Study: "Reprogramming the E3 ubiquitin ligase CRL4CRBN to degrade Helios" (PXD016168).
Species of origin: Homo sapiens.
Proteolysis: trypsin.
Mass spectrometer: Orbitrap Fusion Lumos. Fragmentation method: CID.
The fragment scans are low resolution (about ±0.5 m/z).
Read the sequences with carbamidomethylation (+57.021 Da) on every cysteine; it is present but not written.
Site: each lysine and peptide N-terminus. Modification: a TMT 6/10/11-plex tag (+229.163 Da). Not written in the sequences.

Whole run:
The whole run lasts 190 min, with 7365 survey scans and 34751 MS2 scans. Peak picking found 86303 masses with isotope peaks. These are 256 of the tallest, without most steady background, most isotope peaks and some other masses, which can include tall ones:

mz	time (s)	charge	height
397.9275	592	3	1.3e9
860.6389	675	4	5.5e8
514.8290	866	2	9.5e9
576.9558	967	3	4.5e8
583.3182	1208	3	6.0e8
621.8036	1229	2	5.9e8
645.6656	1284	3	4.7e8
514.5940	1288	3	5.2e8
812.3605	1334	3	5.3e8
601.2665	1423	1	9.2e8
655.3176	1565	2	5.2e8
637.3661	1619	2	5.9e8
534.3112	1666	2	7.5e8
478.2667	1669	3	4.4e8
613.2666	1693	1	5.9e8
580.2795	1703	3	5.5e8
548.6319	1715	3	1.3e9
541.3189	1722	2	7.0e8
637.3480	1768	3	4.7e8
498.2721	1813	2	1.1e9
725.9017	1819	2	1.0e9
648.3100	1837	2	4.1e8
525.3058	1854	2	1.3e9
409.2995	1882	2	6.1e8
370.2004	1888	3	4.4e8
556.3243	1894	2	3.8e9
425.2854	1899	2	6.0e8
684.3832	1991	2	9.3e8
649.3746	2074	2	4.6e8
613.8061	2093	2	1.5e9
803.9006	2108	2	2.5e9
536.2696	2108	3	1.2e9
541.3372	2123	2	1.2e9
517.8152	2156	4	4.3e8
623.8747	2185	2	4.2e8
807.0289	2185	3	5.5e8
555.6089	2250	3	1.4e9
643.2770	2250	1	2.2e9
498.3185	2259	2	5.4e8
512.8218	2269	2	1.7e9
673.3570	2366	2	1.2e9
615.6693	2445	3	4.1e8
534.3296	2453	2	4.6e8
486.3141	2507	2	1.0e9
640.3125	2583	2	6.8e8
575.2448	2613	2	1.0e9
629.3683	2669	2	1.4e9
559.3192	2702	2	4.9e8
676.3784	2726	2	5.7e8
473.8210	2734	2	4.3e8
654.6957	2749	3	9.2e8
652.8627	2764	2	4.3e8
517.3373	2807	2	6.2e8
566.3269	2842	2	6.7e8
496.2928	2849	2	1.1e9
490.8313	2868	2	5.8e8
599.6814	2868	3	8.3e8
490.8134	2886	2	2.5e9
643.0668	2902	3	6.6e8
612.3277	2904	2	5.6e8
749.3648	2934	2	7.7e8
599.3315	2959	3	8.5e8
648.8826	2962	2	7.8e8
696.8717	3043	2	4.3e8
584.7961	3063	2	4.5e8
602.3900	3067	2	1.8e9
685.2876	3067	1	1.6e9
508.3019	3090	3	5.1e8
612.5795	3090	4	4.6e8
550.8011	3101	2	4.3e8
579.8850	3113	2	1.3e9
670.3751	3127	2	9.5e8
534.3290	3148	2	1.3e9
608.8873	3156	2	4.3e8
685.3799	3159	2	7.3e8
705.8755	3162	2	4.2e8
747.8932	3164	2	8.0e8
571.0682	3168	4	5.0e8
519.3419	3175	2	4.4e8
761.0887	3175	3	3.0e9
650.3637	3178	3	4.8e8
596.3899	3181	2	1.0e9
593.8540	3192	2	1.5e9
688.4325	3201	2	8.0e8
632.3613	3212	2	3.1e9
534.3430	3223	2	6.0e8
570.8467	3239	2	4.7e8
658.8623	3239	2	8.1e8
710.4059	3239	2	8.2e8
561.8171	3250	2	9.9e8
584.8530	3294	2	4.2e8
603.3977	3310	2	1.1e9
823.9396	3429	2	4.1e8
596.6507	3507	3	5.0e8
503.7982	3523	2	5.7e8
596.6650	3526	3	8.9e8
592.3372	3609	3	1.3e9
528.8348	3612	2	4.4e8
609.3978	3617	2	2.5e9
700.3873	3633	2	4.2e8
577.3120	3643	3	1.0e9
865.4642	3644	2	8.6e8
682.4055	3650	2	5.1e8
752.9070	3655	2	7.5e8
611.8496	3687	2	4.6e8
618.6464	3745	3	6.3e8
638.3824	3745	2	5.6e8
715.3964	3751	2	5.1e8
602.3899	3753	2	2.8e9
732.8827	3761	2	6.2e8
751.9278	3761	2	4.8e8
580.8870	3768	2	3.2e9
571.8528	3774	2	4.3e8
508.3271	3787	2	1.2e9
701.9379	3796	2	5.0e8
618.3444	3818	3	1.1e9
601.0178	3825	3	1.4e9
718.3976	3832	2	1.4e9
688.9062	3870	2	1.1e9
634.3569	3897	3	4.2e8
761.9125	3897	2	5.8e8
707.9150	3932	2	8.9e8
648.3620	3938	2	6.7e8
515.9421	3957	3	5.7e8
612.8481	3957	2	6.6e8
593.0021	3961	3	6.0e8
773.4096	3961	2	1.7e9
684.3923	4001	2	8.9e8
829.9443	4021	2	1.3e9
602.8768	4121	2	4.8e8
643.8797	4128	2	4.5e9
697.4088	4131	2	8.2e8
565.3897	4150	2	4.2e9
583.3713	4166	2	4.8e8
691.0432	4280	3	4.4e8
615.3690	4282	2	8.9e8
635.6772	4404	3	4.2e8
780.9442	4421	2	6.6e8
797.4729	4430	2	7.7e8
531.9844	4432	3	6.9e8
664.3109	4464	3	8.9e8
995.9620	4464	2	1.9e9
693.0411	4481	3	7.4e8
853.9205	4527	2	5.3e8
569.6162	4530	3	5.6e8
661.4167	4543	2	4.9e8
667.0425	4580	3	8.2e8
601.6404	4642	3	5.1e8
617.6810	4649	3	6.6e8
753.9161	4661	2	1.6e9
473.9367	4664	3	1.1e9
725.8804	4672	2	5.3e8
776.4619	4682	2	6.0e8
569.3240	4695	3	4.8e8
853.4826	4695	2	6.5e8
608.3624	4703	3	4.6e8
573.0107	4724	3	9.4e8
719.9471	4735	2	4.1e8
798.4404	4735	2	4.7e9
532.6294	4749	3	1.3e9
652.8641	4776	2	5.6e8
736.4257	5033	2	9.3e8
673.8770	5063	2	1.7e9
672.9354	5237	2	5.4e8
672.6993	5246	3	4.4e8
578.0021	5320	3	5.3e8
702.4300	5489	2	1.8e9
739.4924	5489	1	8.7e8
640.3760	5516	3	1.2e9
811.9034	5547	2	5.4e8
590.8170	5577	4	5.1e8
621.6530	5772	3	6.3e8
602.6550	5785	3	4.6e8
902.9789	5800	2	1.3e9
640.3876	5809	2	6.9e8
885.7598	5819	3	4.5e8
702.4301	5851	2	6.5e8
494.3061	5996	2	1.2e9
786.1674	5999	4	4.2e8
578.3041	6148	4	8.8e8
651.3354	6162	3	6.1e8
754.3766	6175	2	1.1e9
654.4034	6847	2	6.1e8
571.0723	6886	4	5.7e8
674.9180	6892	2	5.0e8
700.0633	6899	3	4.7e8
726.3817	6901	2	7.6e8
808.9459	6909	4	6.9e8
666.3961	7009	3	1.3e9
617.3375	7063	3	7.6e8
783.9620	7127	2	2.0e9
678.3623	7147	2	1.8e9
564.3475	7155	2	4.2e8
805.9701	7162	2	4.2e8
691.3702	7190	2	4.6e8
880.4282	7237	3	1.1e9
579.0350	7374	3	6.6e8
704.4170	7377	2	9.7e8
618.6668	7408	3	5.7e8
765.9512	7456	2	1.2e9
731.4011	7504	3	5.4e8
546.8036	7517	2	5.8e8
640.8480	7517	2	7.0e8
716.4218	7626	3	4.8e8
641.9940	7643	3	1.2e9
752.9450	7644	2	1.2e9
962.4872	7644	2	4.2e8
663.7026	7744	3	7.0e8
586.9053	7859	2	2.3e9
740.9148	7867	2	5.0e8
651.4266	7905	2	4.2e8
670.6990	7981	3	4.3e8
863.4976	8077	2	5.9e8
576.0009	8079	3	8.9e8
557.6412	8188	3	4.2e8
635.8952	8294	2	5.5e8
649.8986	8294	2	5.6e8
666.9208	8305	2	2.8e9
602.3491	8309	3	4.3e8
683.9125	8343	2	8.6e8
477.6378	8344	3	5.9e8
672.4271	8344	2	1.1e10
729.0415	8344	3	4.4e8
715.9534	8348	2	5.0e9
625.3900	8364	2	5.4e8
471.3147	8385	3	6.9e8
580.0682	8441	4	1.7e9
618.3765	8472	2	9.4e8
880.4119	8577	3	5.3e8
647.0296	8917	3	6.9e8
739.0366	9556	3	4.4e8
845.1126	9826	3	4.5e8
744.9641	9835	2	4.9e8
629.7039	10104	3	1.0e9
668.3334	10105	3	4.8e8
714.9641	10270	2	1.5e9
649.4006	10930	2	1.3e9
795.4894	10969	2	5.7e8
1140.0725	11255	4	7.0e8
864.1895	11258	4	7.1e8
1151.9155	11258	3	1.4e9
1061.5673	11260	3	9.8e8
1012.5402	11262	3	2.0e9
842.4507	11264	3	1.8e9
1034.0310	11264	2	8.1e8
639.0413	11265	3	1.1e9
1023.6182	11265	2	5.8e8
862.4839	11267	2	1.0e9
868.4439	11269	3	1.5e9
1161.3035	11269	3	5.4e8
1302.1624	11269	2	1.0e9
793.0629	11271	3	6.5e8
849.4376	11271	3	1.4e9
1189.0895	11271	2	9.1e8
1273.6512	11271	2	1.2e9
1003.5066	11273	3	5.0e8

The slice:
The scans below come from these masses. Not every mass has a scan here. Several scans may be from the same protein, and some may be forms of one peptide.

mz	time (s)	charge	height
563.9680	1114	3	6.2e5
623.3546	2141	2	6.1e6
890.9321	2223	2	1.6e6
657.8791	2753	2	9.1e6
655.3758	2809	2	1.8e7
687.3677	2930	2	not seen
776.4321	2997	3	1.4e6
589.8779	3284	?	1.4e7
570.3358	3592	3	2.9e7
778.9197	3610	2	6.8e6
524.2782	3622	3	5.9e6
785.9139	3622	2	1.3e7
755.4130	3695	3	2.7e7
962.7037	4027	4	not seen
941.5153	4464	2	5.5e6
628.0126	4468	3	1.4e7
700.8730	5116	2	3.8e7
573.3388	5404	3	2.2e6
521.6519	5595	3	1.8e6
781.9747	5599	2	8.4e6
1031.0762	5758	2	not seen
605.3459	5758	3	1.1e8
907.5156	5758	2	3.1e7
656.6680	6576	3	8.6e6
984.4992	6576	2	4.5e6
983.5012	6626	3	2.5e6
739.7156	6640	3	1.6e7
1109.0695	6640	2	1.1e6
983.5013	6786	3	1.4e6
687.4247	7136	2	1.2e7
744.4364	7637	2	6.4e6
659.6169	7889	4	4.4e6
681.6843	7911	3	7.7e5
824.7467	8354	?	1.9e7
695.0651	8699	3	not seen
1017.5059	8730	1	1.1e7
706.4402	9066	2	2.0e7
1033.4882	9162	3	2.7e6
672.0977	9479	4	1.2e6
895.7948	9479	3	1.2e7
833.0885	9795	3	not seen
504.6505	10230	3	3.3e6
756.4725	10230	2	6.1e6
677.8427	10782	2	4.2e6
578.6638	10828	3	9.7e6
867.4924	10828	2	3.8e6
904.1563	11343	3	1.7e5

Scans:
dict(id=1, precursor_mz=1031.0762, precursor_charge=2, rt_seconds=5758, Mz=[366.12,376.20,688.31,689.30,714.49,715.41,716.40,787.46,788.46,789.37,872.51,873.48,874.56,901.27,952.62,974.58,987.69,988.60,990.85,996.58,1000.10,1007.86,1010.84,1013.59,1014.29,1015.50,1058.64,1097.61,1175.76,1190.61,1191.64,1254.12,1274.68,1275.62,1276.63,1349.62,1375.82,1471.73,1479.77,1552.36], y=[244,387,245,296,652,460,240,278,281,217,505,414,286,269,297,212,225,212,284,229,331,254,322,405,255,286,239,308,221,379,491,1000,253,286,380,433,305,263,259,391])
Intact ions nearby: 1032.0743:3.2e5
Call: CNALVTSVDSAPAAVK 0.90
Fragment ions: y_1 376.20 | b_4 688.31 | y_5 714.49 | b_5 787.46 | y_7 872.51 | y_8 987.69 | y_11 1274.68 | b_10 1276.63

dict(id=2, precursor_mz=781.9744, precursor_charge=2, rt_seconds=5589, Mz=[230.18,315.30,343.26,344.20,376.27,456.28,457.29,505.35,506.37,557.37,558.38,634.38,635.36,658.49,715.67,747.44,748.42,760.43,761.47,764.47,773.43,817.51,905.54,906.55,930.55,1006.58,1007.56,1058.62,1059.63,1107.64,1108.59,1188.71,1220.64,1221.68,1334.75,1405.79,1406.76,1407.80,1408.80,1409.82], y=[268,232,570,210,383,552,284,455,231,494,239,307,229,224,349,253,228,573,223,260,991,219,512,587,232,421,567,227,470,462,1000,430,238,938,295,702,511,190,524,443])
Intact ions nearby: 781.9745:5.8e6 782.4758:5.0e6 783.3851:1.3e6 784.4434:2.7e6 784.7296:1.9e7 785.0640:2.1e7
Call: LLTTGTIEEK 0.99
Fragment ions: a_1 315.30 | b_1 343.26 | y_1 376.27 | b_2 456.28 | y_2 505.35 | b_3 557.37 | b_3 isotope 558.38 | y_3 634.38 | b_4 658.49 | y_4 747.44 | y_6 905.54 | y_7 1006.58 | b_8 1058.62 | y_8 1107.64 | y_9 1220.64

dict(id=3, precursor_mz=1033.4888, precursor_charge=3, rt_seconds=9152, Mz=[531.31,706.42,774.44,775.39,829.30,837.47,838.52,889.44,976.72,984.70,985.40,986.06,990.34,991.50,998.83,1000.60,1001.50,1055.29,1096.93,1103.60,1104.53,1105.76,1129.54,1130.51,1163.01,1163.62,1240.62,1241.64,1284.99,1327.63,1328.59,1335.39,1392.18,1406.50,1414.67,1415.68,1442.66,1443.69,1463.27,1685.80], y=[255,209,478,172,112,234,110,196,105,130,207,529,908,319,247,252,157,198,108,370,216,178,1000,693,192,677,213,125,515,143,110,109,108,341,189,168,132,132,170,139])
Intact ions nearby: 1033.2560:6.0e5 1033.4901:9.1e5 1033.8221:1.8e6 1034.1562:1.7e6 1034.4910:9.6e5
Call: SIFEMYEPSELESSHLTDQDNEIR 0.99
Fragment ions: y_4 531.31 | b_4 706.42 | y_6 774.44 | y_6 isotope 775.39 | y_14^2+ 829.30 | b_5 837.47 | b_5 isotope 838.52 | y_7 889.44 | y_17-H2O^2+ 976.72 | y_17^2+ 985.40 | y_8 990.34 | y_8 isotope 991.50 | b_15^2+ 998.83 | b_6 1000.60 | b_6 isotope 1001.50 | b_16^2+ 1055.29 | y_9 1103.60 | y_9 isotope 1104.53 | b_7 1129.54 | b_7 isotope 1130.51 | b_18^2+ 1163.01 | y_10 1240.62 | y_10 isotope 1241.64 | b_20^2+ 1284.99 | y_11 1327.63 | y_11 isotope 1328.59 | y_22^2+ 1335.39 | b_22^2+ 1406.50 | y_12 1414.67 | y_12 isotope 1415.68 | b_10 1442.66 | b_10 isotope 1443.69

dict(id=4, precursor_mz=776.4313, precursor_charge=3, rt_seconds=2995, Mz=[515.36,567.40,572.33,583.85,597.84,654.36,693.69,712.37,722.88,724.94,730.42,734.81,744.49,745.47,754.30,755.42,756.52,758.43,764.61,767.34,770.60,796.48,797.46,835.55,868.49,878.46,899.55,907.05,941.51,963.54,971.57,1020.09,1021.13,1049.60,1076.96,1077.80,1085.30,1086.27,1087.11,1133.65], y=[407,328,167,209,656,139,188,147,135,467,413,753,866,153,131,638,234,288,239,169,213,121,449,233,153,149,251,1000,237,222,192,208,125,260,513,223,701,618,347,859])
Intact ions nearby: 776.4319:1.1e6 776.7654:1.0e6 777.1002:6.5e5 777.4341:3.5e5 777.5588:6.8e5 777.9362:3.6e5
Call: GVEGPQGSPRPPAPIQQLNR 0.99
Fragment ions: b_3 515.36 | y_10^2+ 567.40 | b_4 572.33 | b_10^2+ 597.84 | b_13^2+ 730.42 | b_6 797.46 | b_15^2+ 835.55 | y_7 868.49 | y_16^2+ 878.46 | b_16^2+ 899.55 | y_17^2+ 907.05 | b_8 941.51 | b_17^2+ 963.54 | y_18^2+ 971.57 | b_18^2+ 1020.09 | b_19^2+ 1076.96 | y_10 1133.65

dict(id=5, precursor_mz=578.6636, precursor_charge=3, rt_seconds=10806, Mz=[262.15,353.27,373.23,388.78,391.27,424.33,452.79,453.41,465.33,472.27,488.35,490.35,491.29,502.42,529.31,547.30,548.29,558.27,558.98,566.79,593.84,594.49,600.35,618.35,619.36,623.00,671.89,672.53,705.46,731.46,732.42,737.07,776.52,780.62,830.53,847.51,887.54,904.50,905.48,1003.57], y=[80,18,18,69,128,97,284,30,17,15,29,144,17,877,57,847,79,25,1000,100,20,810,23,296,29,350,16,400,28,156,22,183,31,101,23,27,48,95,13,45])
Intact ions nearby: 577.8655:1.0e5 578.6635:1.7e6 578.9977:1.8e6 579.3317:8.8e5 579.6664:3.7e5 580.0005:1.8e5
Call: GLYAAAAGVLAGVESR 0.99
Fragment ions: y_2 262.15 | b_6^2+ 388.78 | y_3 391.27 | b_7^2+ 424.33 | b_8^2+ 452.79 | y_4 490.35 | y_4 isotope 491.29 | b_9^2+ 502.42 | y_5-H2O 529.31 | y_5 547.30 | y_5 isotope 548.29 | b_10^2+ 558.98 | b_11^2+ 594.49 | y_6-H2O 600.35 | y_6 618.35 | y_6 isotope 619.36 | b_12^2+ 623.00 | b_13^2+ 672.53 | b_5 705.46 | y_7 731.46 | y_7 isotope 732.42 | b_14^2+ 737.07 | b_6 776.52 | b_15^2+ 780.62 | y_8 830.53 | b_7 847.51 | y_9 887.54 | b_8 904.50 | b_8 isotope 905.48 | b_9 1003.57

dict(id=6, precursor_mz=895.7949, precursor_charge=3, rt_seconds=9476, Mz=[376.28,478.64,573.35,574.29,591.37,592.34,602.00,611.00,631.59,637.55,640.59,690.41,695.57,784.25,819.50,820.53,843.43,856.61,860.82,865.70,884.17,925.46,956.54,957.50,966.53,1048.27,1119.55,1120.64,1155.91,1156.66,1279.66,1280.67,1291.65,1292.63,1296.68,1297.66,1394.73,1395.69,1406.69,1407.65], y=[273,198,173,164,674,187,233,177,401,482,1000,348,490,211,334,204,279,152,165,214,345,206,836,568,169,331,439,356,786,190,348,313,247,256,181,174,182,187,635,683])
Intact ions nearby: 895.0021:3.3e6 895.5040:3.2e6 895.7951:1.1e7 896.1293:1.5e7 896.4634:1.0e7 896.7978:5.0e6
Call: ADAENLIYTADPESFEVNTK 0.99
Fragment ions: y_1 376.28 | y_3-H2O 573.35 | y_3 591.37 | y_3 isotope 592.34 | b_9^2+ 611.00 | b_10-H2O^2+ 637.55 | y_9^2+ 640.59 | y_4 690.41 | y_12^2+ 784.25 | y_5 819.50 | y_5 isotope 820.53 | b_6 843.43 | y_13-H2O^2+ 856.61 | b_14^2+ 860.82 | y_13^2+ 865.70 | b_7 956.54 | b_7 isotope 957.50 | y_6 966.53 | b_17^2+ 1048.27 | b_8 1119.55 | b_8 isotope 1120.64 | b_19^2+ 1155.91 | y_9 1279.66 | y_9 isotope 1280.67 | b_10 1291.65 | y_10 1394.73 | y_10 isotope 1395.69 | b_11 1406.69 | b_11 isotope 1407.65

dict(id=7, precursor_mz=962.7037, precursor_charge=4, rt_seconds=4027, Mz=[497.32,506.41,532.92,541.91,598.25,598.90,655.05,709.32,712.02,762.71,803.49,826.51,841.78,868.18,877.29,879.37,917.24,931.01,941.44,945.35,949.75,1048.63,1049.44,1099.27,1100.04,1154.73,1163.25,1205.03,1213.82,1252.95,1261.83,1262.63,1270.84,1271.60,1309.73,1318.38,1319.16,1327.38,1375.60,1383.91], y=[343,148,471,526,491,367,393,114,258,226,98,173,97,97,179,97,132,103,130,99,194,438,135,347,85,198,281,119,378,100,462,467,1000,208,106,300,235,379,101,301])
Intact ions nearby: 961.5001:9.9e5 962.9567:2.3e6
Call: DHQVSNTALLNTQTPIYGTEHNSENTDFGDSGR 0.90
Fragment ions: b_7^2+ 506.41 | b_8^2+ 541.91 | b_9^2+ 598.25 | b_10^2+ 655.05 | b_4 709.32 | b_11^2+ 712.02 | b_12^2+ 762.71 | b_13^2+ 826.51 | b_14^2+ 877.29 | y_19^2+ 1048.63 | y_20^2+ 1099.27 | y_21^2+ 1163.25 | y_22^2+ 1213.82 | y_23^2+ 1270.84 | y_24^2+ 1327.38 | y_25^2+ 1383.91

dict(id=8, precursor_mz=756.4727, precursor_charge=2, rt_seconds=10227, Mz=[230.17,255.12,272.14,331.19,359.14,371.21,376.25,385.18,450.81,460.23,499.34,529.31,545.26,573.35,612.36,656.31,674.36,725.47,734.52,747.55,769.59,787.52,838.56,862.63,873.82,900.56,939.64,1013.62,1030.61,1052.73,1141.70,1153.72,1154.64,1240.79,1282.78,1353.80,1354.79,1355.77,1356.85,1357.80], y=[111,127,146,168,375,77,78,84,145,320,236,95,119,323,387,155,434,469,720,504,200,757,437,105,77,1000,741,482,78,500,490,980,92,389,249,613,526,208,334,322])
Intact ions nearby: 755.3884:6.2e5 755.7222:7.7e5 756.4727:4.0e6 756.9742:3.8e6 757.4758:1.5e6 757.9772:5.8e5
Call: ETLTLLIQVPR 0.99
Fragment ions: y_2-NH3 255.12 | y_2 272.14 | a_1 331.19 | b_1 359.14 | y_3 371.21 | b_2 460.23 | y_4 499.34 | a_3 545.26 | b_3 573.35 | y_5 612.36 | b_4-H2O 656.31 | b_4 674.36 | y_6 725.47 | p-H2O^2+ 747.55 | b_5-H2O 769.59 | b_5 787.52 | y_7 838.56 | b_6 900.56 | y_8 939.64 | b_7 1013.62 | y_9 1052.73 | b_8 1141.70 | y_10 1153.72 | y_10 isotope 1154.64 | b_9 1240.79

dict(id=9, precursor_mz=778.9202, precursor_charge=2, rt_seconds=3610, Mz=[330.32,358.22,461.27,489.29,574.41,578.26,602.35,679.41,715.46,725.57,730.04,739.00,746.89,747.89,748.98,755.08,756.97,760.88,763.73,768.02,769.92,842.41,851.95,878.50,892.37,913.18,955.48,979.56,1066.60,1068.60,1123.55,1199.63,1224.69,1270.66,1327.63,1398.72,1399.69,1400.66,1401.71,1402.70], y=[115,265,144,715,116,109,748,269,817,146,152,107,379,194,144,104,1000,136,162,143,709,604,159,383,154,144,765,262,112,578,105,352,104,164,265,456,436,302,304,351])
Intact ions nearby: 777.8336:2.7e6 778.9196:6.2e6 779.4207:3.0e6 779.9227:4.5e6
Call: GAMIIYTSGTTGR 0.99
Fragment ions: a_2 330.32 | b_2 358.22 | a_3 461.27 | b_3 489.29 | a_4 574.41 | y_6 578.26 | b_4 602.35 | y_7 679.41 | b_5 715.46 | p-H2O^2+ 769.92 | y_8 842.41 | b_6 878.50 | y_9 955.48 | b_7 979.56 | b_8 1066.60 | y_10 1068.60 | b_9 1123.55 | y_11 1199.63 | b_10 1224.69 | y_12 1270.66

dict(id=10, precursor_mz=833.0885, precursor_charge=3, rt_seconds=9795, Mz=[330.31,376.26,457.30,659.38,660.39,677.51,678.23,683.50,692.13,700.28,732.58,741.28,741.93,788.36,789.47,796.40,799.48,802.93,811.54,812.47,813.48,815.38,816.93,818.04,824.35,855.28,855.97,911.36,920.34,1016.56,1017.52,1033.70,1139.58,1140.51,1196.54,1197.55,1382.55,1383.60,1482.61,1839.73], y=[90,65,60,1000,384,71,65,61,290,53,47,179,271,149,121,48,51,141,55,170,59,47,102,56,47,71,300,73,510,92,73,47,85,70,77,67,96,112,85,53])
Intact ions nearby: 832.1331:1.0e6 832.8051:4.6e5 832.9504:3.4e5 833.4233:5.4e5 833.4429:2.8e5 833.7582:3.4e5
Call: TTGASDTFEGWVDLEPEGK 0.99
Fragment ions: y_4^2+ 330.31 | y_1 376.26 | y_4 659.38 | y_4 isotope 660.39 | b_11^2+ 692.13 | b_12-H2O^2+ 732.58 | b_12^2+ 741.28 | y_5 788.36 | b_14^2+ 855.28 | b_15^2+ 920.34 | y_7 1016.56 | y_7 isotope 1017.52 | y_17^2+ 1033.70 | b_9 1139.58 | b_9 isotope 1140.51 | b_10 1196.54 | b_10 isotope 1197.55 | b_11 1382.55

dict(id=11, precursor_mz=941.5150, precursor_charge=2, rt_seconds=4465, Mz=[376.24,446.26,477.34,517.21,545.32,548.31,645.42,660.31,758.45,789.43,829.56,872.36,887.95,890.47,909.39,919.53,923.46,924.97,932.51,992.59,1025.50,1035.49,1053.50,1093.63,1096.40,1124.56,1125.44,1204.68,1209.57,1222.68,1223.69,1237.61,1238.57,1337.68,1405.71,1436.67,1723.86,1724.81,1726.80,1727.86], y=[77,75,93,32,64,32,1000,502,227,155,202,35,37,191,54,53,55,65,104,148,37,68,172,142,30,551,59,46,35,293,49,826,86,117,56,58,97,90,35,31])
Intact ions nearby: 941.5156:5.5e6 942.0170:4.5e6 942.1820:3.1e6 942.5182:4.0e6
Call: SEVDETYALPATK 0.99
Fragment ions: y_1 376.24 | b_2 446.26 | y_2 477.34 | a_3 517.21 | b_3 545.32 | y_3 548.31 | y_4 645.42 | b_4 660.31 | y_5 758.45 | b_5 789.43 | y_6 829.56 | b_6-H2O 872.36 | b_6 890.47 | p-H2O^2+ 932.51 | y_7 992.59 | a_7 1025.50 | b_7-H2O 1035.49 | b_7 1053.50 | y_8 1093.63 | b_8 1124.56 | b_8 isotope 1125.44 | y_9-H2O 1204.68 | a_9 1209.57 | y_9 1222.68 | y_9 isotope 1223.69 | b_9 1237.61 | b_9 isotope 1238.57 | y_10 1337.68 | b_11 1405.71 | y_11 1436.67

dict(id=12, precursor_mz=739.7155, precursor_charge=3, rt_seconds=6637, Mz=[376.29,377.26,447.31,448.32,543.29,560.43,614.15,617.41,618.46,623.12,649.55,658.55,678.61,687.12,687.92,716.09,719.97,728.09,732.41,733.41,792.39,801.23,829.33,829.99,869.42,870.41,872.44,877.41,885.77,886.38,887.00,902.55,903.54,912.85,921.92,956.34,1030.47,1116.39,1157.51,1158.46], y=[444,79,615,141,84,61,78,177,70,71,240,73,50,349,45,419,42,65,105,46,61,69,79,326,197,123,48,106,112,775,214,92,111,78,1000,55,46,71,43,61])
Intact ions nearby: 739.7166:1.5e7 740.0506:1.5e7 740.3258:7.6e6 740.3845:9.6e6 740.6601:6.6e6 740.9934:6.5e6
Call: DM[Oxidation]YTICQSAGLDGLAK 0.99
Fragment ions: y_1 376.29 | y_1 isotope 377.26 | y_2 447.31 | y_2 isotope 448.32 | y_3-NH3 543.29 | y_3 560.43 | y_4 617.41 | y_4 isotope 618.46 | b_9-H2O^2+ 649.55 | b_10^2+ 687.12 | y_5 732.41 | y_5 isotope 733.41 | b_13^2+ 829.33 | b_5 869.42 | b_5 isotope 870.41 | b_14^2+ 886.38 | y_7 902.55 | b_15^2+ 921.92 | b_7 1157.51

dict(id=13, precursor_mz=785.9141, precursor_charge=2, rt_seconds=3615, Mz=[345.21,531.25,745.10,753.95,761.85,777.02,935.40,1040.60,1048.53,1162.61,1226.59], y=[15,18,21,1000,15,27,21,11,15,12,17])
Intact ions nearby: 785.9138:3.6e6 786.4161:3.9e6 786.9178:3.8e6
Call: DGEFQELM[Oxidation]K 0.90
Fragment ions: b_1 345.21 | b_3 531.25 | p-H2O^2+ 777.02 | b_6 935.40 | y_6 1040.60 | b_7 1048.53 | y_8 1226.59

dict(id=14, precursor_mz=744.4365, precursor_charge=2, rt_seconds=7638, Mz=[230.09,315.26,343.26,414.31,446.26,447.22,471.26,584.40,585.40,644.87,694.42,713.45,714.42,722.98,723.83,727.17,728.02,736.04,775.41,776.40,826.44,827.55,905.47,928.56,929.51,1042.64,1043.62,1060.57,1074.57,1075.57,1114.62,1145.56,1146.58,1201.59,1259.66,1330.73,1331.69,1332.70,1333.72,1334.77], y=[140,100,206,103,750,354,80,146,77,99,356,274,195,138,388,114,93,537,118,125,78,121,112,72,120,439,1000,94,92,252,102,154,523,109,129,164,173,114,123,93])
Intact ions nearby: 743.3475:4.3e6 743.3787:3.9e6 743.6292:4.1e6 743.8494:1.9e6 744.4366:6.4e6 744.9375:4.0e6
Call: LAGLELTDASLR 0.99
Fragment ions: a_1 315.26 | b_1 343.26 | b_2 414.31 | y_4 446.26 | b_3 471.26 | b_4 584.40 | b_5 713.45 | y_7 775.41 | b_6 826.44 | b_8 1042.64 | y_10 1074.57 | y_11 1145.56

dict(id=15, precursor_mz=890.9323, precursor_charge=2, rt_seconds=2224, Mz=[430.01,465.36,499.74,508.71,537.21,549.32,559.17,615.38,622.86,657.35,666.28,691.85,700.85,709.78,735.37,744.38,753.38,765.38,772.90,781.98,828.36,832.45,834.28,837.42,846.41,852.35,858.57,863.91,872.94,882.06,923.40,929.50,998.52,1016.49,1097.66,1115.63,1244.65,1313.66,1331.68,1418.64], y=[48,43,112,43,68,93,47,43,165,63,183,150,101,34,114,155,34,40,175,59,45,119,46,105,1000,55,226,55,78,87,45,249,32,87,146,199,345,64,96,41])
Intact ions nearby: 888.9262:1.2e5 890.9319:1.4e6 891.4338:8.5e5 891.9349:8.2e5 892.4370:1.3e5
Call: HTFSGVASVESSSGEA 0.99
Fragment ions: y_6 537.21 | b_9-H2O^2+ 549.32 | b_3 615.38 | b_10^2+ 622.86 | y_7 666.28 | b_13^2+ 753.38 | y_8 765.38 | b_14-H2O^2+ 772.90 | b_14^2+ 781.98 | y_9-H2O 834.28 | b_15-H2O^2+ 837.42 | b_15^2+ 846.41 | y_9 852.35 | b_6 858.57 | p-H2O^2+ 882.06 | y_10 923.40 | b_7 929.50 | b_8-H2O 998.52 | b_8 1016.49 | b_9-H2O 1097.66 | b_9 1115.63 | b_10 1244.65 | b_11 1331.68 | b_12 1418.64

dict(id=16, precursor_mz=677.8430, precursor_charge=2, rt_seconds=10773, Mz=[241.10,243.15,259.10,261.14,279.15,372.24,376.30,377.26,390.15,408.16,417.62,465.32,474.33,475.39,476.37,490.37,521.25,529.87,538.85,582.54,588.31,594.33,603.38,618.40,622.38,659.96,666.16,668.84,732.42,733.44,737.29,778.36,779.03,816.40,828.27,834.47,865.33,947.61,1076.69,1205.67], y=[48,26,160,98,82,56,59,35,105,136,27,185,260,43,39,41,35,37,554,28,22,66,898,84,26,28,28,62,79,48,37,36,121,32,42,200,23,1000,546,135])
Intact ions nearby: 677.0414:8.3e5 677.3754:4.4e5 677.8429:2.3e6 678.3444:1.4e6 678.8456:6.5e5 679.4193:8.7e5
Call: FLQDTIEEM 0.99
Fragment ions: y_2-H2O 261.14 | y_2 279.15 | b_1 377.26 | y_3-H2O 390.15 | y_3 408.16 | b_2 490.37 | y_4 521.25 | b_3 618.40 | y_5 622.38 | p-H2O^2+ 668.84 | b_4 733.44 | y_6 737.29 | b_5-H2O 816.40 | b_5 834.47 | y_7 865.33 | b_6 947.61 | b_7 1076.69 | b_8 1205.67

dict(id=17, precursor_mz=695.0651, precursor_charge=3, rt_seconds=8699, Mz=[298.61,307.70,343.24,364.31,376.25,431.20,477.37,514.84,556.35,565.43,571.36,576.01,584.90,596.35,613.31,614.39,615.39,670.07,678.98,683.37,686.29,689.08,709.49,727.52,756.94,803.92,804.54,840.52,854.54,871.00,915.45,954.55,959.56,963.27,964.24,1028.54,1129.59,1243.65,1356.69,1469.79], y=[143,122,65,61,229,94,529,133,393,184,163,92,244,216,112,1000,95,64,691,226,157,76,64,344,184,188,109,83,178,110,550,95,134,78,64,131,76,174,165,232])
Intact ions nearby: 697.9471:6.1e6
Call: ILDDGGDLTNLIHTK 0.99
Fragment ions: y_3^2+ 307.70 | b_1 343.24 | y_4^2+ 364.31 | y_1 376.25 | y_2 477.37 | b_8^2+ 514.84 | b_9-H2O^2+ 556.35 | b_9^2+ 565.43 | b_3 571.36 | y_8-H2O^2+ 576.01 | y_8^2+ 584.90 | y_3-H2O 596.35 | b_10-H2O^2+ 613.31 | y_3 614.39 | y_3 isotope 615.39 | b_11-H2O^2+ 670.07 | b_11^2+ 678.98 | b_4 686.29 | p-H2O^3+ 689.08 | y_4-H2O 709.49 | y_4 727.52 | y_12^2+ 756.94 | b_13^2+ 803.92 | y_5 840.52 | b_14^2+ 854.54 | y_14^2+ 871.00 | b_7 915.45 | y_6 954.55 | b_8 1028.54 | b_9 1129.59 | b_10 1243.65 | b_11 1356.69 | b_12 1469.79

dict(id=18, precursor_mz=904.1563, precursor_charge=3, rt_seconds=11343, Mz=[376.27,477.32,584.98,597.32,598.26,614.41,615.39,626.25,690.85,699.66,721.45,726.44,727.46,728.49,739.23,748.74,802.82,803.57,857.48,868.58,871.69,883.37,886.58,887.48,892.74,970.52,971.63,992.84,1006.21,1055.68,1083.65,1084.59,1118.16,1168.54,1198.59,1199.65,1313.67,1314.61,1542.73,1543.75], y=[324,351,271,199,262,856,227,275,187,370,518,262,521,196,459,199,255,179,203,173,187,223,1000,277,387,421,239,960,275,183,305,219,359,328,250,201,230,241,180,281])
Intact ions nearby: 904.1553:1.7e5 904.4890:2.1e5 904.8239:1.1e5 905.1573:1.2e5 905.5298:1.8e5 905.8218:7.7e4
Relative to scan 17, the neutral mass is about 627.27 Da heavier. Shared peaks include scan 17's y_1, y_2, y_3, y_4 and y_8^2+. Shifted by that mass: that scan's b_1 to 970.52 (b_7 here), b_3 to 1198.59 (b_9 here), b_4 to 1313.67 (b_10 here), b_7 to 1542.73 (b_13 here).
Call: DGPLNMILDDGGDLTNLIHTK 0.99
Fragment ions: y_1 376.27 | y_2 477.32 | y_8^2+ 584.98 | y_3-NH3 597.32 | y_3 614.41 | y_3 isotope 615.39 | y_11-NH3^2+ or y_11-H2O^2+ 690.85 | y_11^2+ 699.66 | b_5 726.44 | y_4 727.46 | y_4 isotope 728.49 | b_6 857.48 | b_7 970.52 | b_7 isotope 971.63 | b_17^2+ or y_16^2+ 992.84 | y_7 1055.68 | b_8 1083.65 | b_8 isotope 1084.59 | b_20^2+ or y_8 1168.54 | b_9 1198.59 | b_9 isotope 1199.65 | b_10 1313.67 | b_13 1542.73

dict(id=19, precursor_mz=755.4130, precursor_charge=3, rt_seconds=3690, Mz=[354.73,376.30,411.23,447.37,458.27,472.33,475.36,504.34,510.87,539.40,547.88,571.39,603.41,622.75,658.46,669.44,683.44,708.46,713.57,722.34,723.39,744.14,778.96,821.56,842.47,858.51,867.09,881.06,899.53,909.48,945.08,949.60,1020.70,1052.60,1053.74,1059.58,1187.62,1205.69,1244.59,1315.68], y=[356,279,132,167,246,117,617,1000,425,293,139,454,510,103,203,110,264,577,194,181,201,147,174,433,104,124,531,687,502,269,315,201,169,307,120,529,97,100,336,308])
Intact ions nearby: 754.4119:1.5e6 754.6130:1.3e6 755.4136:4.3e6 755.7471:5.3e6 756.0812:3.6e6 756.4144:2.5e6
Call: EIVHIQAGQCGN[Ammonia-loss]QIGAK 0.35 or EIVHLQAGQCGN[Ammonia-loss]QIGAK 0.35
Leucine and isoleucine cannot be told apart here.
Fragment ions under the best match: b_4^2+ 354.73 | y_1 376.30 | b_5^2+ 411.23 | y_2 447.37 | b_2 472.33 | b_6^2+ 475.36 | y_3 504.34 | b_7^2+ 510.87 | b_8^2+ 539.40 | b_3 571.39 | b_9^2+ 603.41 | y_10^2+ 622.75 | y_11^2+ 658.46 | b_10^2+ 683.44 | b_4 708.46 | y_12^2+ 722.34 | y_13^2+ 778.96 | b_5 821.56 | y_6 842.47 | b_14^2+ 881.06 | y_7 899.53 | b_15^2+ 909.48 | b_16^2+ 945.08 | b_6 949.60 | b_7 1020.70 | y_8 1059.58 | y_9 1187.62 | b_9 1205.69 | y_10 1244.59 | y_11 1315.68

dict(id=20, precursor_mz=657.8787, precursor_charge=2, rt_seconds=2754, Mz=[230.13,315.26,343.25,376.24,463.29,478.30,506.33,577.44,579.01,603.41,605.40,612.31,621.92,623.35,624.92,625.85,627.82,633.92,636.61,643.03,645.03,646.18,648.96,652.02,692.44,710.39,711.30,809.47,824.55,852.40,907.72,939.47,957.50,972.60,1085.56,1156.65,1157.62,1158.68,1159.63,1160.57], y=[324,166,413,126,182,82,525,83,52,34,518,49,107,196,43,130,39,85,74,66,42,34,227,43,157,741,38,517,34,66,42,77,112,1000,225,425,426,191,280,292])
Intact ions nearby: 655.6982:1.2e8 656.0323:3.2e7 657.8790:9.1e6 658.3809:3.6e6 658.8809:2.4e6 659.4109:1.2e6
Call: LYVSCSK 0.99
Fragment ions: a_1 315.26 | b_1 343.25 | y_1 376.24 | y_2 463.29 | a_2 478.30 | b_2 506.33 | a_3 577.44 | b_3 605.40 | y_3 623.35 | p-H2O^2+ 648.96 | b_4 692.44 | y_4 710.39 | y_4 isotope 711.30 | y_5 809.47 | a_5 824.55 | b_5 852.40 | b_6 939.47 | y_6 972.60

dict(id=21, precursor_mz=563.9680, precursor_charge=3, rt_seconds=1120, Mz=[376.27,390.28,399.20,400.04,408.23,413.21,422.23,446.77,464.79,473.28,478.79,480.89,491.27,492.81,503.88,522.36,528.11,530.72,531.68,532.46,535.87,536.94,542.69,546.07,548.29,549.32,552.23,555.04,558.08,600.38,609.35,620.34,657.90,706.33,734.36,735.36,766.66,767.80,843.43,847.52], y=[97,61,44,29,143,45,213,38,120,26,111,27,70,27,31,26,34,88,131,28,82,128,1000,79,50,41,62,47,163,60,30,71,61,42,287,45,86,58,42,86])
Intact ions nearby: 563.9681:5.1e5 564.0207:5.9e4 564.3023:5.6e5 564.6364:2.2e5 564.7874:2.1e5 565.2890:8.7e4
Call: EVM[Oxidation]THINEDK 0.99
Fragment ions: y_1 376.27 | b_5^2+ 422.23 | y_2-H2O 473.28 | b_6^2+ 478.79 | y_2 491.27 | y_6^2+ 492.81 | b_7^2+ 535.87 | p-H2O^3+ 558.08 | b_8^2+ 600.38 | y_3 620.34 | b_4 706.33 | y_4 734.36 | y_4 isotope 735.36 | b_5 843.43 | y_5 847.52

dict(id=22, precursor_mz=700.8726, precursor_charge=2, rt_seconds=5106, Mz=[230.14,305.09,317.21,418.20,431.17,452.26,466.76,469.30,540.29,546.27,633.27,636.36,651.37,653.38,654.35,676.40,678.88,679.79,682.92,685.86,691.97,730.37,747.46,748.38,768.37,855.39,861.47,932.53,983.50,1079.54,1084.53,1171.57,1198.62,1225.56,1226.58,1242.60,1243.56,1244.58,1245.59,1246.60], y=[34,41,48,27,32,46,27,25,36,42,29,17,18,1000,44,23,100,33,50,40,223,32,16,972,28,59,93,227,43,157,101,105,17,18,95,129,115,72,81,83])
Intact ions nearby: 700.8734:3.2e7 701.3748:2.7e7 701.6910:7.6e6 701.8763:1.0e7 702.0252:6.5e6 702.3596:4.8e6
Call: STQSDLAFFR 0.99
Fragment ions: y_2-NH3 305.09 | b_1 317.21 | b_2 418.20 | y_3-NH3 452.26 | y_3 469.30 | y_4 540.29 | b_3 546.27 | b_4 633.27 | y_5-NH3 636.36 | y_5 653.38 | y_5 isotope 654.35 | p-H2O^2+ 691.97 | b_5-H2O 730.37 | b_5 748.38 | y_6 768.37 | y_7 855.39 | b_6 861.47 | b_7 932.53 | y_8 983.50 | b_8 1079.54 | y_9 1084.53 | a_9 1198.62 | b_9 1226.58

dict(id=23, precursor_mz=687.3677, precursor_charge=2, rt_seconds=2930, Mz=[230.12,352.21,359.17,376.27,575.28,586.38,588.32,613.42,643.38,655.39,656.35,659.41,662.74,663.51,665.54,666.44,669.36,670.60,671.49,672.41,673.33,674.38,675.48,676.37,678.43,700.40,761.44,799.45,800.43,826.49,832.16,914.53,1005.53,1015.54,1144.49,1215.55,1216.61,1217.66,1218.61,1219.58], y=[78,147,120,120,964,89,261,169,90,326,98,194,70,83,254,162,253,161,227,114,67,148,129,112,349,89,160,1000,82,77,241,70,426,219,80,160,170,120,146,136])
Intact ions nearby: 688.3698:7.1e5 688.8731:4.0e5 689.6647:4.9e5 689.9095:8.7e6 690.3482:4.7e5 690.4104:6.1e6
Call: ETDVSPFPPR 0.99
Fragment ions: y_3-NH3 352.21 | b_1 359.17 | b_3 575.28 | y_5 613.42 | b_4 674.38 | p-H2O^2+ 678.43 | y_6 700.40 | b_5 761.44 | y_7 799.45 | y_7 isotope 800.43 | y_8 914.53 | b_7 1005.53 | y_9 1015.54

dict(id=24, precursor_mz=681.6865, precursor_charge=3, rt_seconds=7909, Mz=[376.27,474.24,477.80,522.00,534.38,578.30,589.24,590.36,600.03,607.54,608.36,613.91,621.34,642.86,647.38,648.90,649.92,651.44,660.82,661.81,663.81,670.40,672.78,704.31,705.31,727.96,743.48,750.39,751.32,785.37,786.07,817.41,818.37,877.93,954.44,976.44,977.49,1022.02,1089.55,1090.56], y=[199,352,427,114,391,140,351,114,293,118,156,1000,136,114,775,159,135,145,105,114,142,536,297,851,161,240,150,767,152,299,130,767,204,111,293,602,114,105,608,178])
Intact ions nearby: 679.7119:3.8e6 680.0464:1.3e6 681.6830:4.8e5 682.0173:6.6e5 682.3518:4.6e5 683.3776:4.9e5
Call: EYVEPELHIN[Deamidated]DLWR 0.99
Fragment ions: y_3 474.24 | y_7^2+ 477.80 | y_8^2+ 534.38 | y_4 589.24 | y_4 isotope 590.36 | b_8^2+ 613.91 | b_3 621.34 | y_10^2+ 647.38 | b_9^2+ 670.40 | y_5 704.31 | y_5 isotope 705.31 | b_10^2+ 727.96 | b_4 750.39 | b_4 isotope 751.32 | b_11^2+ 785.37 | y_6 817.41 | y_6 isotope 818.37 | y_7 954.44 | b_6 976.44 | b_6 isotope 977.49 | b_7 1089.55 | b_7 isotope 1090.56

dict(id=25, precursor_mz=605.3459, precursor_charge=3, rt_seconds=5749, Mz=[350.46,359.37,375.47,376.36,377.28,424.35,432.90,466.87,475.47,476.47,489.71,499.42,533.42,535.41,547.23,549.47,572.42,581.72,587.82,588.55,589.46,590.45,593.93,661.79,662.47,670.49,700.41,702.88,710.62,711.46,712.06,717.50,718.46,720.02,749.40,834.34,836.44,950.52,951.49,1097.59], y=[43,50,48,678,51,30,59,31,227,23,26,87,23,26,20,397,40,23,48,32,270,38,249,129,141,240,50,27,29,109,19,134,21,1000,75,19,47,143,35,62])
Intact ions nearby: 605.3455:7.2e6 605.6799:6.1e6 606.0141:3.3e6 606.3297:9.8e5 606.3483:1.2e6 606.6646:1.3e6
Call: GLVYSSNFQNVK 0.99
Fragment ions: y_1 376.36 | y_1 isotope 377.28 | y_5^2+ 432.90 | b_7-H2O^2+ 466.87 | y_2 475.47 | y_2 isotope 476.47 | b_3 499.42 | y_7^2+ 533.42 | b_8^2+ 549.47 | y_3-NH3 572.42 | y_3 589.46 | y_3 isotope 590.45 | b_10-H2O^2+ or b_10-NH3^2+ 661.79 | b_4 662.47 | b_10^2+ 670.49 | y_4-NH3 700.41 | y_4 717.50 | y_4 isotope 718.46 | b_11^2+ 720.02 | b_5 749.40 | b_6 836.44 | b_7 950.52 | b_7 isotope 951.49 | b_8 1097.59

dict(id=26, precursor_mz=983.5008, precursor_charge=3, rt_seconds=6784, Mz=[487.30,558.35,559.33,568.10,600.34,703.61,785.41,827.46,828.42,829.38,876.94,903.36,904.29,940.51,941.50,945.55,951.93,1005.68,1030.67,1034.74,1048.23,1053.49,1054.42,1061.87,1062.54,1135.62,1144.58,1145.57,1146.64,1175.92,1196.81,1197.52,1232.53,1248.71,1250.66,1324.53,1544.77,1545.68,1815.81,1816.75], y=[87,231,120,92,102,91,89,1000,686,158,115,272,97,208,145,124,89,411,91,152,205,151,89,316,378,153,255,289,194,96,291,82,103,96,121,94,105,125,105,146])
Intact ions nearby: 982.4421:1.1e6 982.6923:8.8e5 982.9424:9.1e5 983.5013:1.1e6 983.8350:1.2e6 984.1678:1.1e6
Call: SGLLGQMNNPSTN[Deamidated]GVNGHLPGDALAAGR 0.45 or SGLLGQMNNPSTNGVN[Deamidated]GHLPGDALAAGR 0.15
Too few site-determining ions to place the modification firmly.
Fragment ions under the best match: y_5 or b_3 487.30 | y_6 558.35 | y_12^2+ 568.10 | b_4 600.34 | b_6 785.41 | y_9 827.46 | y_9 isotope 828.42 | y_19^2+ 903.36 | y_10 940.51 | y_10 isotope 941.50 | b_8 1030.67 | b_19^2+ 1061.87 | b_9 1144.58 | y_13 1248.71 | b_13 1544.77 | b_13 isotope 1545.68

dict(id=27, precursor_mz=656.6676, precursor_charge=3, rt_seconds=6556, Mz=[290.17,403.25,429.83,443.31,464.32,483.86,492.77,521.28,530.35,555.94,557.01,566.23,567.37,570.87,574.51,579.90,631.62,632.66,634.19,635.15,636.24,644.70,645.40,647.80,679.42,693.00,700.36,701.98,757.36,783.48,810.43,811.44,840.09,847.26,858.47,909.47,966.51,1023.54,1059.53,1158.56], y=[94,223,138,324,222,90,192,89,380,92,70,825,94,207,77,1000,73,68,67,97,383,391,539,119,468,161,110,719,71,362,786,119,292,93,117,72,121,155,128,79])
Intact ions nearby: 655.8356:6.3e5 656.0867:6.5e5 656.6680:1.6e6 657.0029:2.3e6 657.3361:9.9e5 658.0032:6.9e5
Call: NVPCGTSGGVMIYIDR 0.99
Fragment ions: y_2 290.17 | y_3 403.25 | b_6^2+ 429.83 | b_2 443.31 | y_8^2+ 483.86 | b_8-H2O^2+ 492.77 | b_9-H2O^2+ 521.28 | b_9^2+ 530.35 | y_10^2+ 555.94 | y_4 566.23 | y_4 isotope 567.37 | b_10-H2O^2+ 570.87 | b_10^2+ 579.90 | y_12^2+ 635.15 | b_11-H2O^2+ 636.24 | b_11^2+ 645.40 | y_5 679.42 | b_12-H2O^2+ 693.00 | b_4 700.36 | b_12^2+ 701.98 | b_5 757.36 | b_13^2+ 783.48 | y_6 810.43 | y_6 isotope 811.44 | b_14^2+ 840.09 | b_6 858.47 | y_7 909.47 | y_8 966.51 | y_9 1023.54 | b_9 1059.53 | b_10 1158.56

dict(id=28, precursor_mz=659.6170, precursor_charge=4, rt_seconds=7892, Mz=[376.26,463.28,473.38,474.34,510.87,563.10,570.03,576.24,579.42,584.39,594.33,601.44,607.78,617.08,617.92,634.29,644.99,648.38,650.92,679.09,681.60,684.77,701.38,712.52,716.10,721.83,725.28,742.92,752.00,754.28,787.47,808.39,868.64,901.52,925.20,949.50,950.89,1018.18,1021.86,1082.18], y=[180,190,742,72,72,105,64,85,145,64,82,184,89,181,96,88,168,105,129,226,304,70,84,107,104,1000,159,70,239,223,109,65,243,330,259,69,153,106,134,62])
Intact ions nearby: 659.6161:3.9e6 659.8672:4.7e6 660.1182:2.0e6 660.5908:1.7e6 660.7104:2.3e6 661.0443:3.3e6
Call: TMSVSVDALTIHNHLWQPK 0.99
Fragment ions: y_1 376.26 | y_2 473.38 | y_2 isotope 474.34 | y_12^3+ 563.10 | b_14^3+ 579.42 | y_3-NH3 584.39 | y_3 601.44 | y_8^2+ 644.99 | b_4 648.38 | b_16^3+ 679.09 | y_9^2+ 701.38 | b_17^3+ 721.83 | y_10^2+ 752.00 | b_18^3+ 754.28 | y_4 787.47 | y_11^2+ 808.39 | b_14^2+ 868.64 | y_13^2+ 901.52 | b_15^2+ 925.20 | b_7 949.50 | b_16^2+ 1018.18 | b_17^2+ 1082.18

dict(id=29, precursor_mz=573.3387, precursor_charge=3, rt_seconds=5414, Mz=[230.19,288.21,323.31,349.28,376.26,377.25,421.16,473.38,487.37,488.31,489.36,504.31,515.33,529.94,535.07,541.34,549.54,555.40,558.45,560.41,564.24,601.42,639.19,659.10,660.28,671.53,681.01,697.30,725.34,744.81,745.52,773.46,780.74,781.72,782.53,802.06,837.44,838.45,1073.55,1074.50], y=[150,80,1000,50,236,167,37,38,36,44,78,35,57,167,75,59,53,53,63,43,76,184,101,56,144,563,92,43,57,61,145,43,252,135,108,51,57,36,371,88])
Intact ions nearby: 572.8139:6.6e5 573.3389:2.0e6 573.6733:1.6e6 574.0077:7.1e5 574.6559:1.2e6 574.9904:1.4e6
Call: FPGQ[Deamidated]LNADLRK 0.95
Fragment ions: y_3^2+ 323.31 | a_1 349.28 | y_1 376.26 | y_6^2+ 473.38 | y_2-NH3 515.33 | y_7^2+ 529.94 | b_4 660.28 | y_10^2+ 671.53 | b_5 773.46 | b_8 1073.55 | b_8 isotope 1074.50

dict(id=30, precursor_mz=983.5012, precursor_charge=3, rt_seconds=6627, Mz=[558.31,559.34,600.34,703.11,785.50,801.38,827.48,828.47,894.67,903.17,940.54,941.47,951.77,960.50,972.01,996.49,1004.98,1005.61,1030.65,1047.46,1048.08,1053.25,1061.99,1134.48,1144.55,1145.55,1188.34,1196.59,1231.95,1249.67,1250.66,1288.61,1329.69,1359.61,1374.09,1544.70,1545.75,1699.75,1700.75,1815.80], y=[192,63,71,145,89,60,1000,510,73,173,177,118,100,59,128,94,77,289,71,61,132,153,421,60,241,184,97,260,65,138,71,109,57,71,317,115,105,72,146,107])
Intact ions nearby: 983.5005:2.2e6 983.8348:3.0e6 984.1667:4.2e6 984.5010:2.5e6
Call: SGLLGQMNNPSTN[Deamidated]GVNGHLPGDALAAGR 0.60 or SGLLGQMNNPSTNGVN[Deamidated]GHLPGDALAAGR 0.20
Too few site-determining ions to place the modification firmly.
Fragment ions under the best match: y_6 558.31 | y_6 isotope 559.34 | b_4 600.34 | y_15^2+ 703.11 | b_6 785.50 | b_14^2+ 801.38 | y_9 827.48 | y_9 isotope 828.47 | y_19^2+ 903.17 | y_10 940.54 | y_10 isotope 941.47 | b_18^2+ 1004.98 | b_8 1030.65 | b_19^2+ 1061.99 | y_12 1134.48 | b_9 1144.55 | b_9 isotope 1145.55 | y_26^2+ or b_24^2+ 1288.61 | y_14-H2O 1329.69 | b_26^2+ 1359.61 | b_13 1544.70 | b_13 isotope 1545.75 | b_15 1700.75

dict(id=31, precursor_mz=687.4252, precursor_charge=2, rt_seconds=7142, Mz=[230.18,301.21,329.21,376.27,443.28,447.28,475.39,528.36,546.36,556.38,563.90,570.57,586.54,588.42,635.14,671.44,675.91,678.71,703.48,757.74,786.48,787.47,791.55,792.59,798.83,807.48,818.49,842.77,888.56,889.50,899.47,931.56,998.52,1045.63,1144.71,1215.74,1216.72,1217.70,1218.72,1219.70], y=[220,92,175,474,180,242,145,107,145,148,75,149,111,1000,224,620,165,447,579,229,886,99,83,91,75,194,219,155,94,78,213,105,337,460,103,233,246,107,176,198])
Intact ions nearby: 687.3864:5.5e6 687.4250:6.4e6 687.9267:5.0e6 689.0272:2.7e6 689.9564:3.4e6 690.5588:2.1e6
Call: VNIDDLVK 0.99
Fragment ions: a_1 301.21 | b_1 329.21 | y_1 376.27 | b_2 443.28 | y_2 475.39 | a_3 528.36 | b_3 556.38 | y_3 588.42 | b_4 671.44 | p-H2O^2+ 678.71 | y_4 703.48 | b_5 786.48 | b_5 isotope 787.47 | y_5 818.49 | b_6 899.47 | y_6 931.56 | b_7 998.52 | y_7 1045.63

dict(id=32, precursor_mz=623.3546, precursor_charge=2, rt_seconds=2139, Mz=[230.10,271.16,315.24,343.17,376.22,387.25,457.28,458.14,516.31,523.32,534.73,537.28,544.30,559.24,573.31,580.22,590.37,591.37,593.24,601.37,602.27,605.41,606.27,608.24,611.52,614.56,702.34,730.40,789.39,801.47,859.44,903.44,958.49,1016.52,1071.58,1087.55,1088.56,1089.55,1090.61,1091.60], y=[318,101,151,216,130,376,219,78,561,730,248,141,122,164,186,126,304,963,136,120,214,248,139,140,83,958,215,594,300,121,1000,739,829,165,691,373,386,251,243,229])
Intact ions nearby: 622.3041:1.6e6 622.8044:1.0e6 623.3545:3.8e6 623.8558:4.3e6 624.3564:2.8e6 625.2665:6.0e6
Call: INSGEEVLR 0.99
Fragment ions: y_2-NH3 271.16 | a_1 315.24 | b_1 343.17 | y_3 387.25 | b_2 457.28 | b_2 isotope 458.14 | y_4 516.31 | b_3 544.30 | a_4 573.31 | b_4 601.37 | p-H2O^2+ 614.56 | y_6 702.34 | b_5 730.40 | y_7 789.39 | b_6 859.44 | y_8 903.44 | b_7 958.49 | b_8 1071.58

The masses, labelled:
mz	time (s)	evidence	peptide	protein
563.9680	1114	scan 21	EVM[Oxidation]THINEDK	ECT2
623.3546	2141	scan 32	INSGEEVLR	THAP12
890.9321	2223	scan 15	HTFSGVASVESSSGEA	AHSG of Bos taurus, a contaminant
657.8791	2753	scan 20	LYVSCSK	CAMSAP1
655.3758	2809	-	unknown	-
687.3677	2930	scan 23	ETDVSPFPPR	ECT2
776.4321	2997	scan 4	GVEGPQGSPRPPAPIQQLNR	ZNF462
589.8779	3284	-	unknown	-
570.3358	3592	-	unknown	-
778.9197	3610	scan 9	GAMIIYTSGTTGR	ACSF3
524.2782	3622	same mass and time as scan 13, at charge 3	DGEFQELM[Oxidation]K	MED4
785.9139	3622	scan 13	DGEFQELM[Oxidation]K	MED4
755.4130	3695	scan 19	EIVHIQAGQCGN[Ammonia-loss]QIGAK (only a guess)	TUBB (or a close relative), if the peptide is right
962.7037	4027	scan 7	DHQVSNTALLNTQTPIYGTEHNSENTDFGDSGR	ZNF462
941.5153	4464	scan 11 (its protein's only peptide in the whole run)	SEVDETYALPATK	HCFC2 (rests on one peptide)
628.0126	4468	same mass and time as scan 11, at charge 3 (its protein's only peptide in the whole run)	SEVDETYALPATK	HCFC2 (rests on one peptide)
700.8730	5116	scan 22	STQSDLAFFR	THAP12
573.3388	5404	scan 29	FPGQ[Deamidated]LNADLRK	TUBB (or a close relative)
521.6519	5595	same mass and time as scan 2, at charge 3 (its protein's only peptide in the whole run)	LLTTGTIEEK	RAD54B (rests on one peptide)
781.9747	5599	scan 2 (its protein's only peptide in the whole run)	LLTTGTIEEK	RAD54B (rests on one peptide)
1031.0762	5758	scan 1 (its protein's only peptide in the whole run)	CNALVTSVDSAPAAVK	RAD51AP1 (rests on one peptide)
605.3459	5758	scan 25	GLVYSSNFQNVK	NSUN5
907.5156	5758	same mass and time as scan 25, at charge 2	GLVYSSNFQNVK	NSUN5
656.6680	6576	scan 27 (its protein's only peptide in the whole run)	NVPCGTSGGVMIYIDR	ERLIN1 (rests on one peptide)
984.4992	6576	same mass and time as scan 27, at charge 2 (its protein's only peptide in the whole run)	NVPCGTSGGVMIYIDR	ERLIN1 (rests on one peptide)
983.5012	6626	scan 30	SGLLGQMNNPSTN[Deamidated]GVNGHLPGDALAAGR (site uncertain)	MED4
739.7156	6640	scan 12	DM[Oxidation]YTICQSAGLDGLAK	SUPT6H
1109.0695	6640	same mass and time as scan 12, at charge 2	DM[Oxidation]YTICQSAGLDGLAK	SUPT6H
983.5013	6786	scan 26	SGLLGQMNNPSTN[Deamidated]GVNGHLPGDALAAGR (only a guess)	MED4, if the peptide is right
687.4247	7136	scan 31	VNIDDLVK	LETM1
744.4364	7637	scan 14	LAGLELTDASLR	FBXL19
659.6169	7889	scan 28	TMSVSVDALTIHNHLWQPK	CAMSAP1
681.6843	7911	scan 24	EYVEPELHIN[Deamidated]DLWR	SUPT6H
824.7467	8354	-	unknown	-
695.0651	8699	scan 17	ILDDGGDLTNLIHTK	AHCY
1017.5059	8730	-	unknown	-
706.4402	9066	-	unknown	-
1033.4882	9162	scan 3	SIFEMYEPSELESSHLTDQDNEIR	SUPT6H
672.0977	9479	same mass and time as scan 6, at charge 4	ADAENLIYTADPESFEVNTK	ECT2
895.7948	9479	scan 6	ADAENLIYTADPESFEVNTK	ECT2
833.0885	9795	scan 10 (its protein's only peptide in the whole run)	TTGASDTFEGWVDLEPEGK	PRKCH (rests on one peptide)
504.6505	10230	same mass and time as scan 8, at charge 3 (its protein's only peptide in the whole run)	ETLTLLIQVPR	DNAAF2 (rests on one peptide)
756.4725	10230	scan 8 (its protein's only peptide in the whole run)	ETLTLLIQVPR	DNAAF2 (rests on one peptide)
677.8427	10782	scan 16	FLQDTIEEM	LETM1
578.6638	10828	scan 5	GLYAAAAGVLAGVESR	NSUN5
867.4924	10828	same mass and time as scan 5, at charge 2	GLYAAAAGVLAGVESR	NSUN5
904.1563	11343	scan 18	DGPLNMILDDGGDLTNLIHTK	AHCY

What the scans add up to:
- Scans 3, 12 and 24: 3 peptides of Transcription elongation factor SPT6 (SUPT6H, Q7KZ85). These scans cover residues 267-290, 382-395 and 522-537 of its 1726 residues.
- Scans 4 and 7: 2 peptides of Zinc finger protein 462 (ZNF462, Q96JM2). These scans cover residues 809-841 and 1159-1178 of its 2506 residues.
- Scans 5 and 25: 2 peptides of 28S rRNA (cytosine-C(5))-methyltransferase (NSUN5, Q96P11). These scans cover residues 2-17 and 23-34 of its 429 residues.
- Scans 6, 21 and 23: 3 peptides of Protein ECT2 (ECT2, Q9H8V3). These scans cover residues 393-402, 633-642 and 798-817 of its 914 residues.
- Scans 13 and 30: 2 peptides of Mediator of RNA polymerase II transcription subunit 4 (MED4, Q9NPJ6). These scans cover residues 73-81 and 184-211 of its 270 residues. Scan 26 may belong here too.
- Scans 16 and 31: 2 peptides of Mitochondrial proton/calcium exchanger protein (LETM1, O95202). These scans cover residues 263-271 and 683-690 of its 739 residues.
- Scans 17 and 18: 2 peptides of Adenosylhomocysteinase (AHCY, P23526). These scans cover residues 122-142 of its 432 residues.
- Scans 20 and 28: 2 peptides of Calmodulin-regulated spectrin-associated protein 1 (CAMSAP1, Q5T5Y3). These scans cover residues 715-721 and 1572-1590 of its 1602 residues.
- Scans 22 and 32: 2 peptides of 52 kDa repressor of the inhibitor of the protein kinase (THAP12, O43422). These scans cover residues 14-23 and 209-217 of its 761 residues.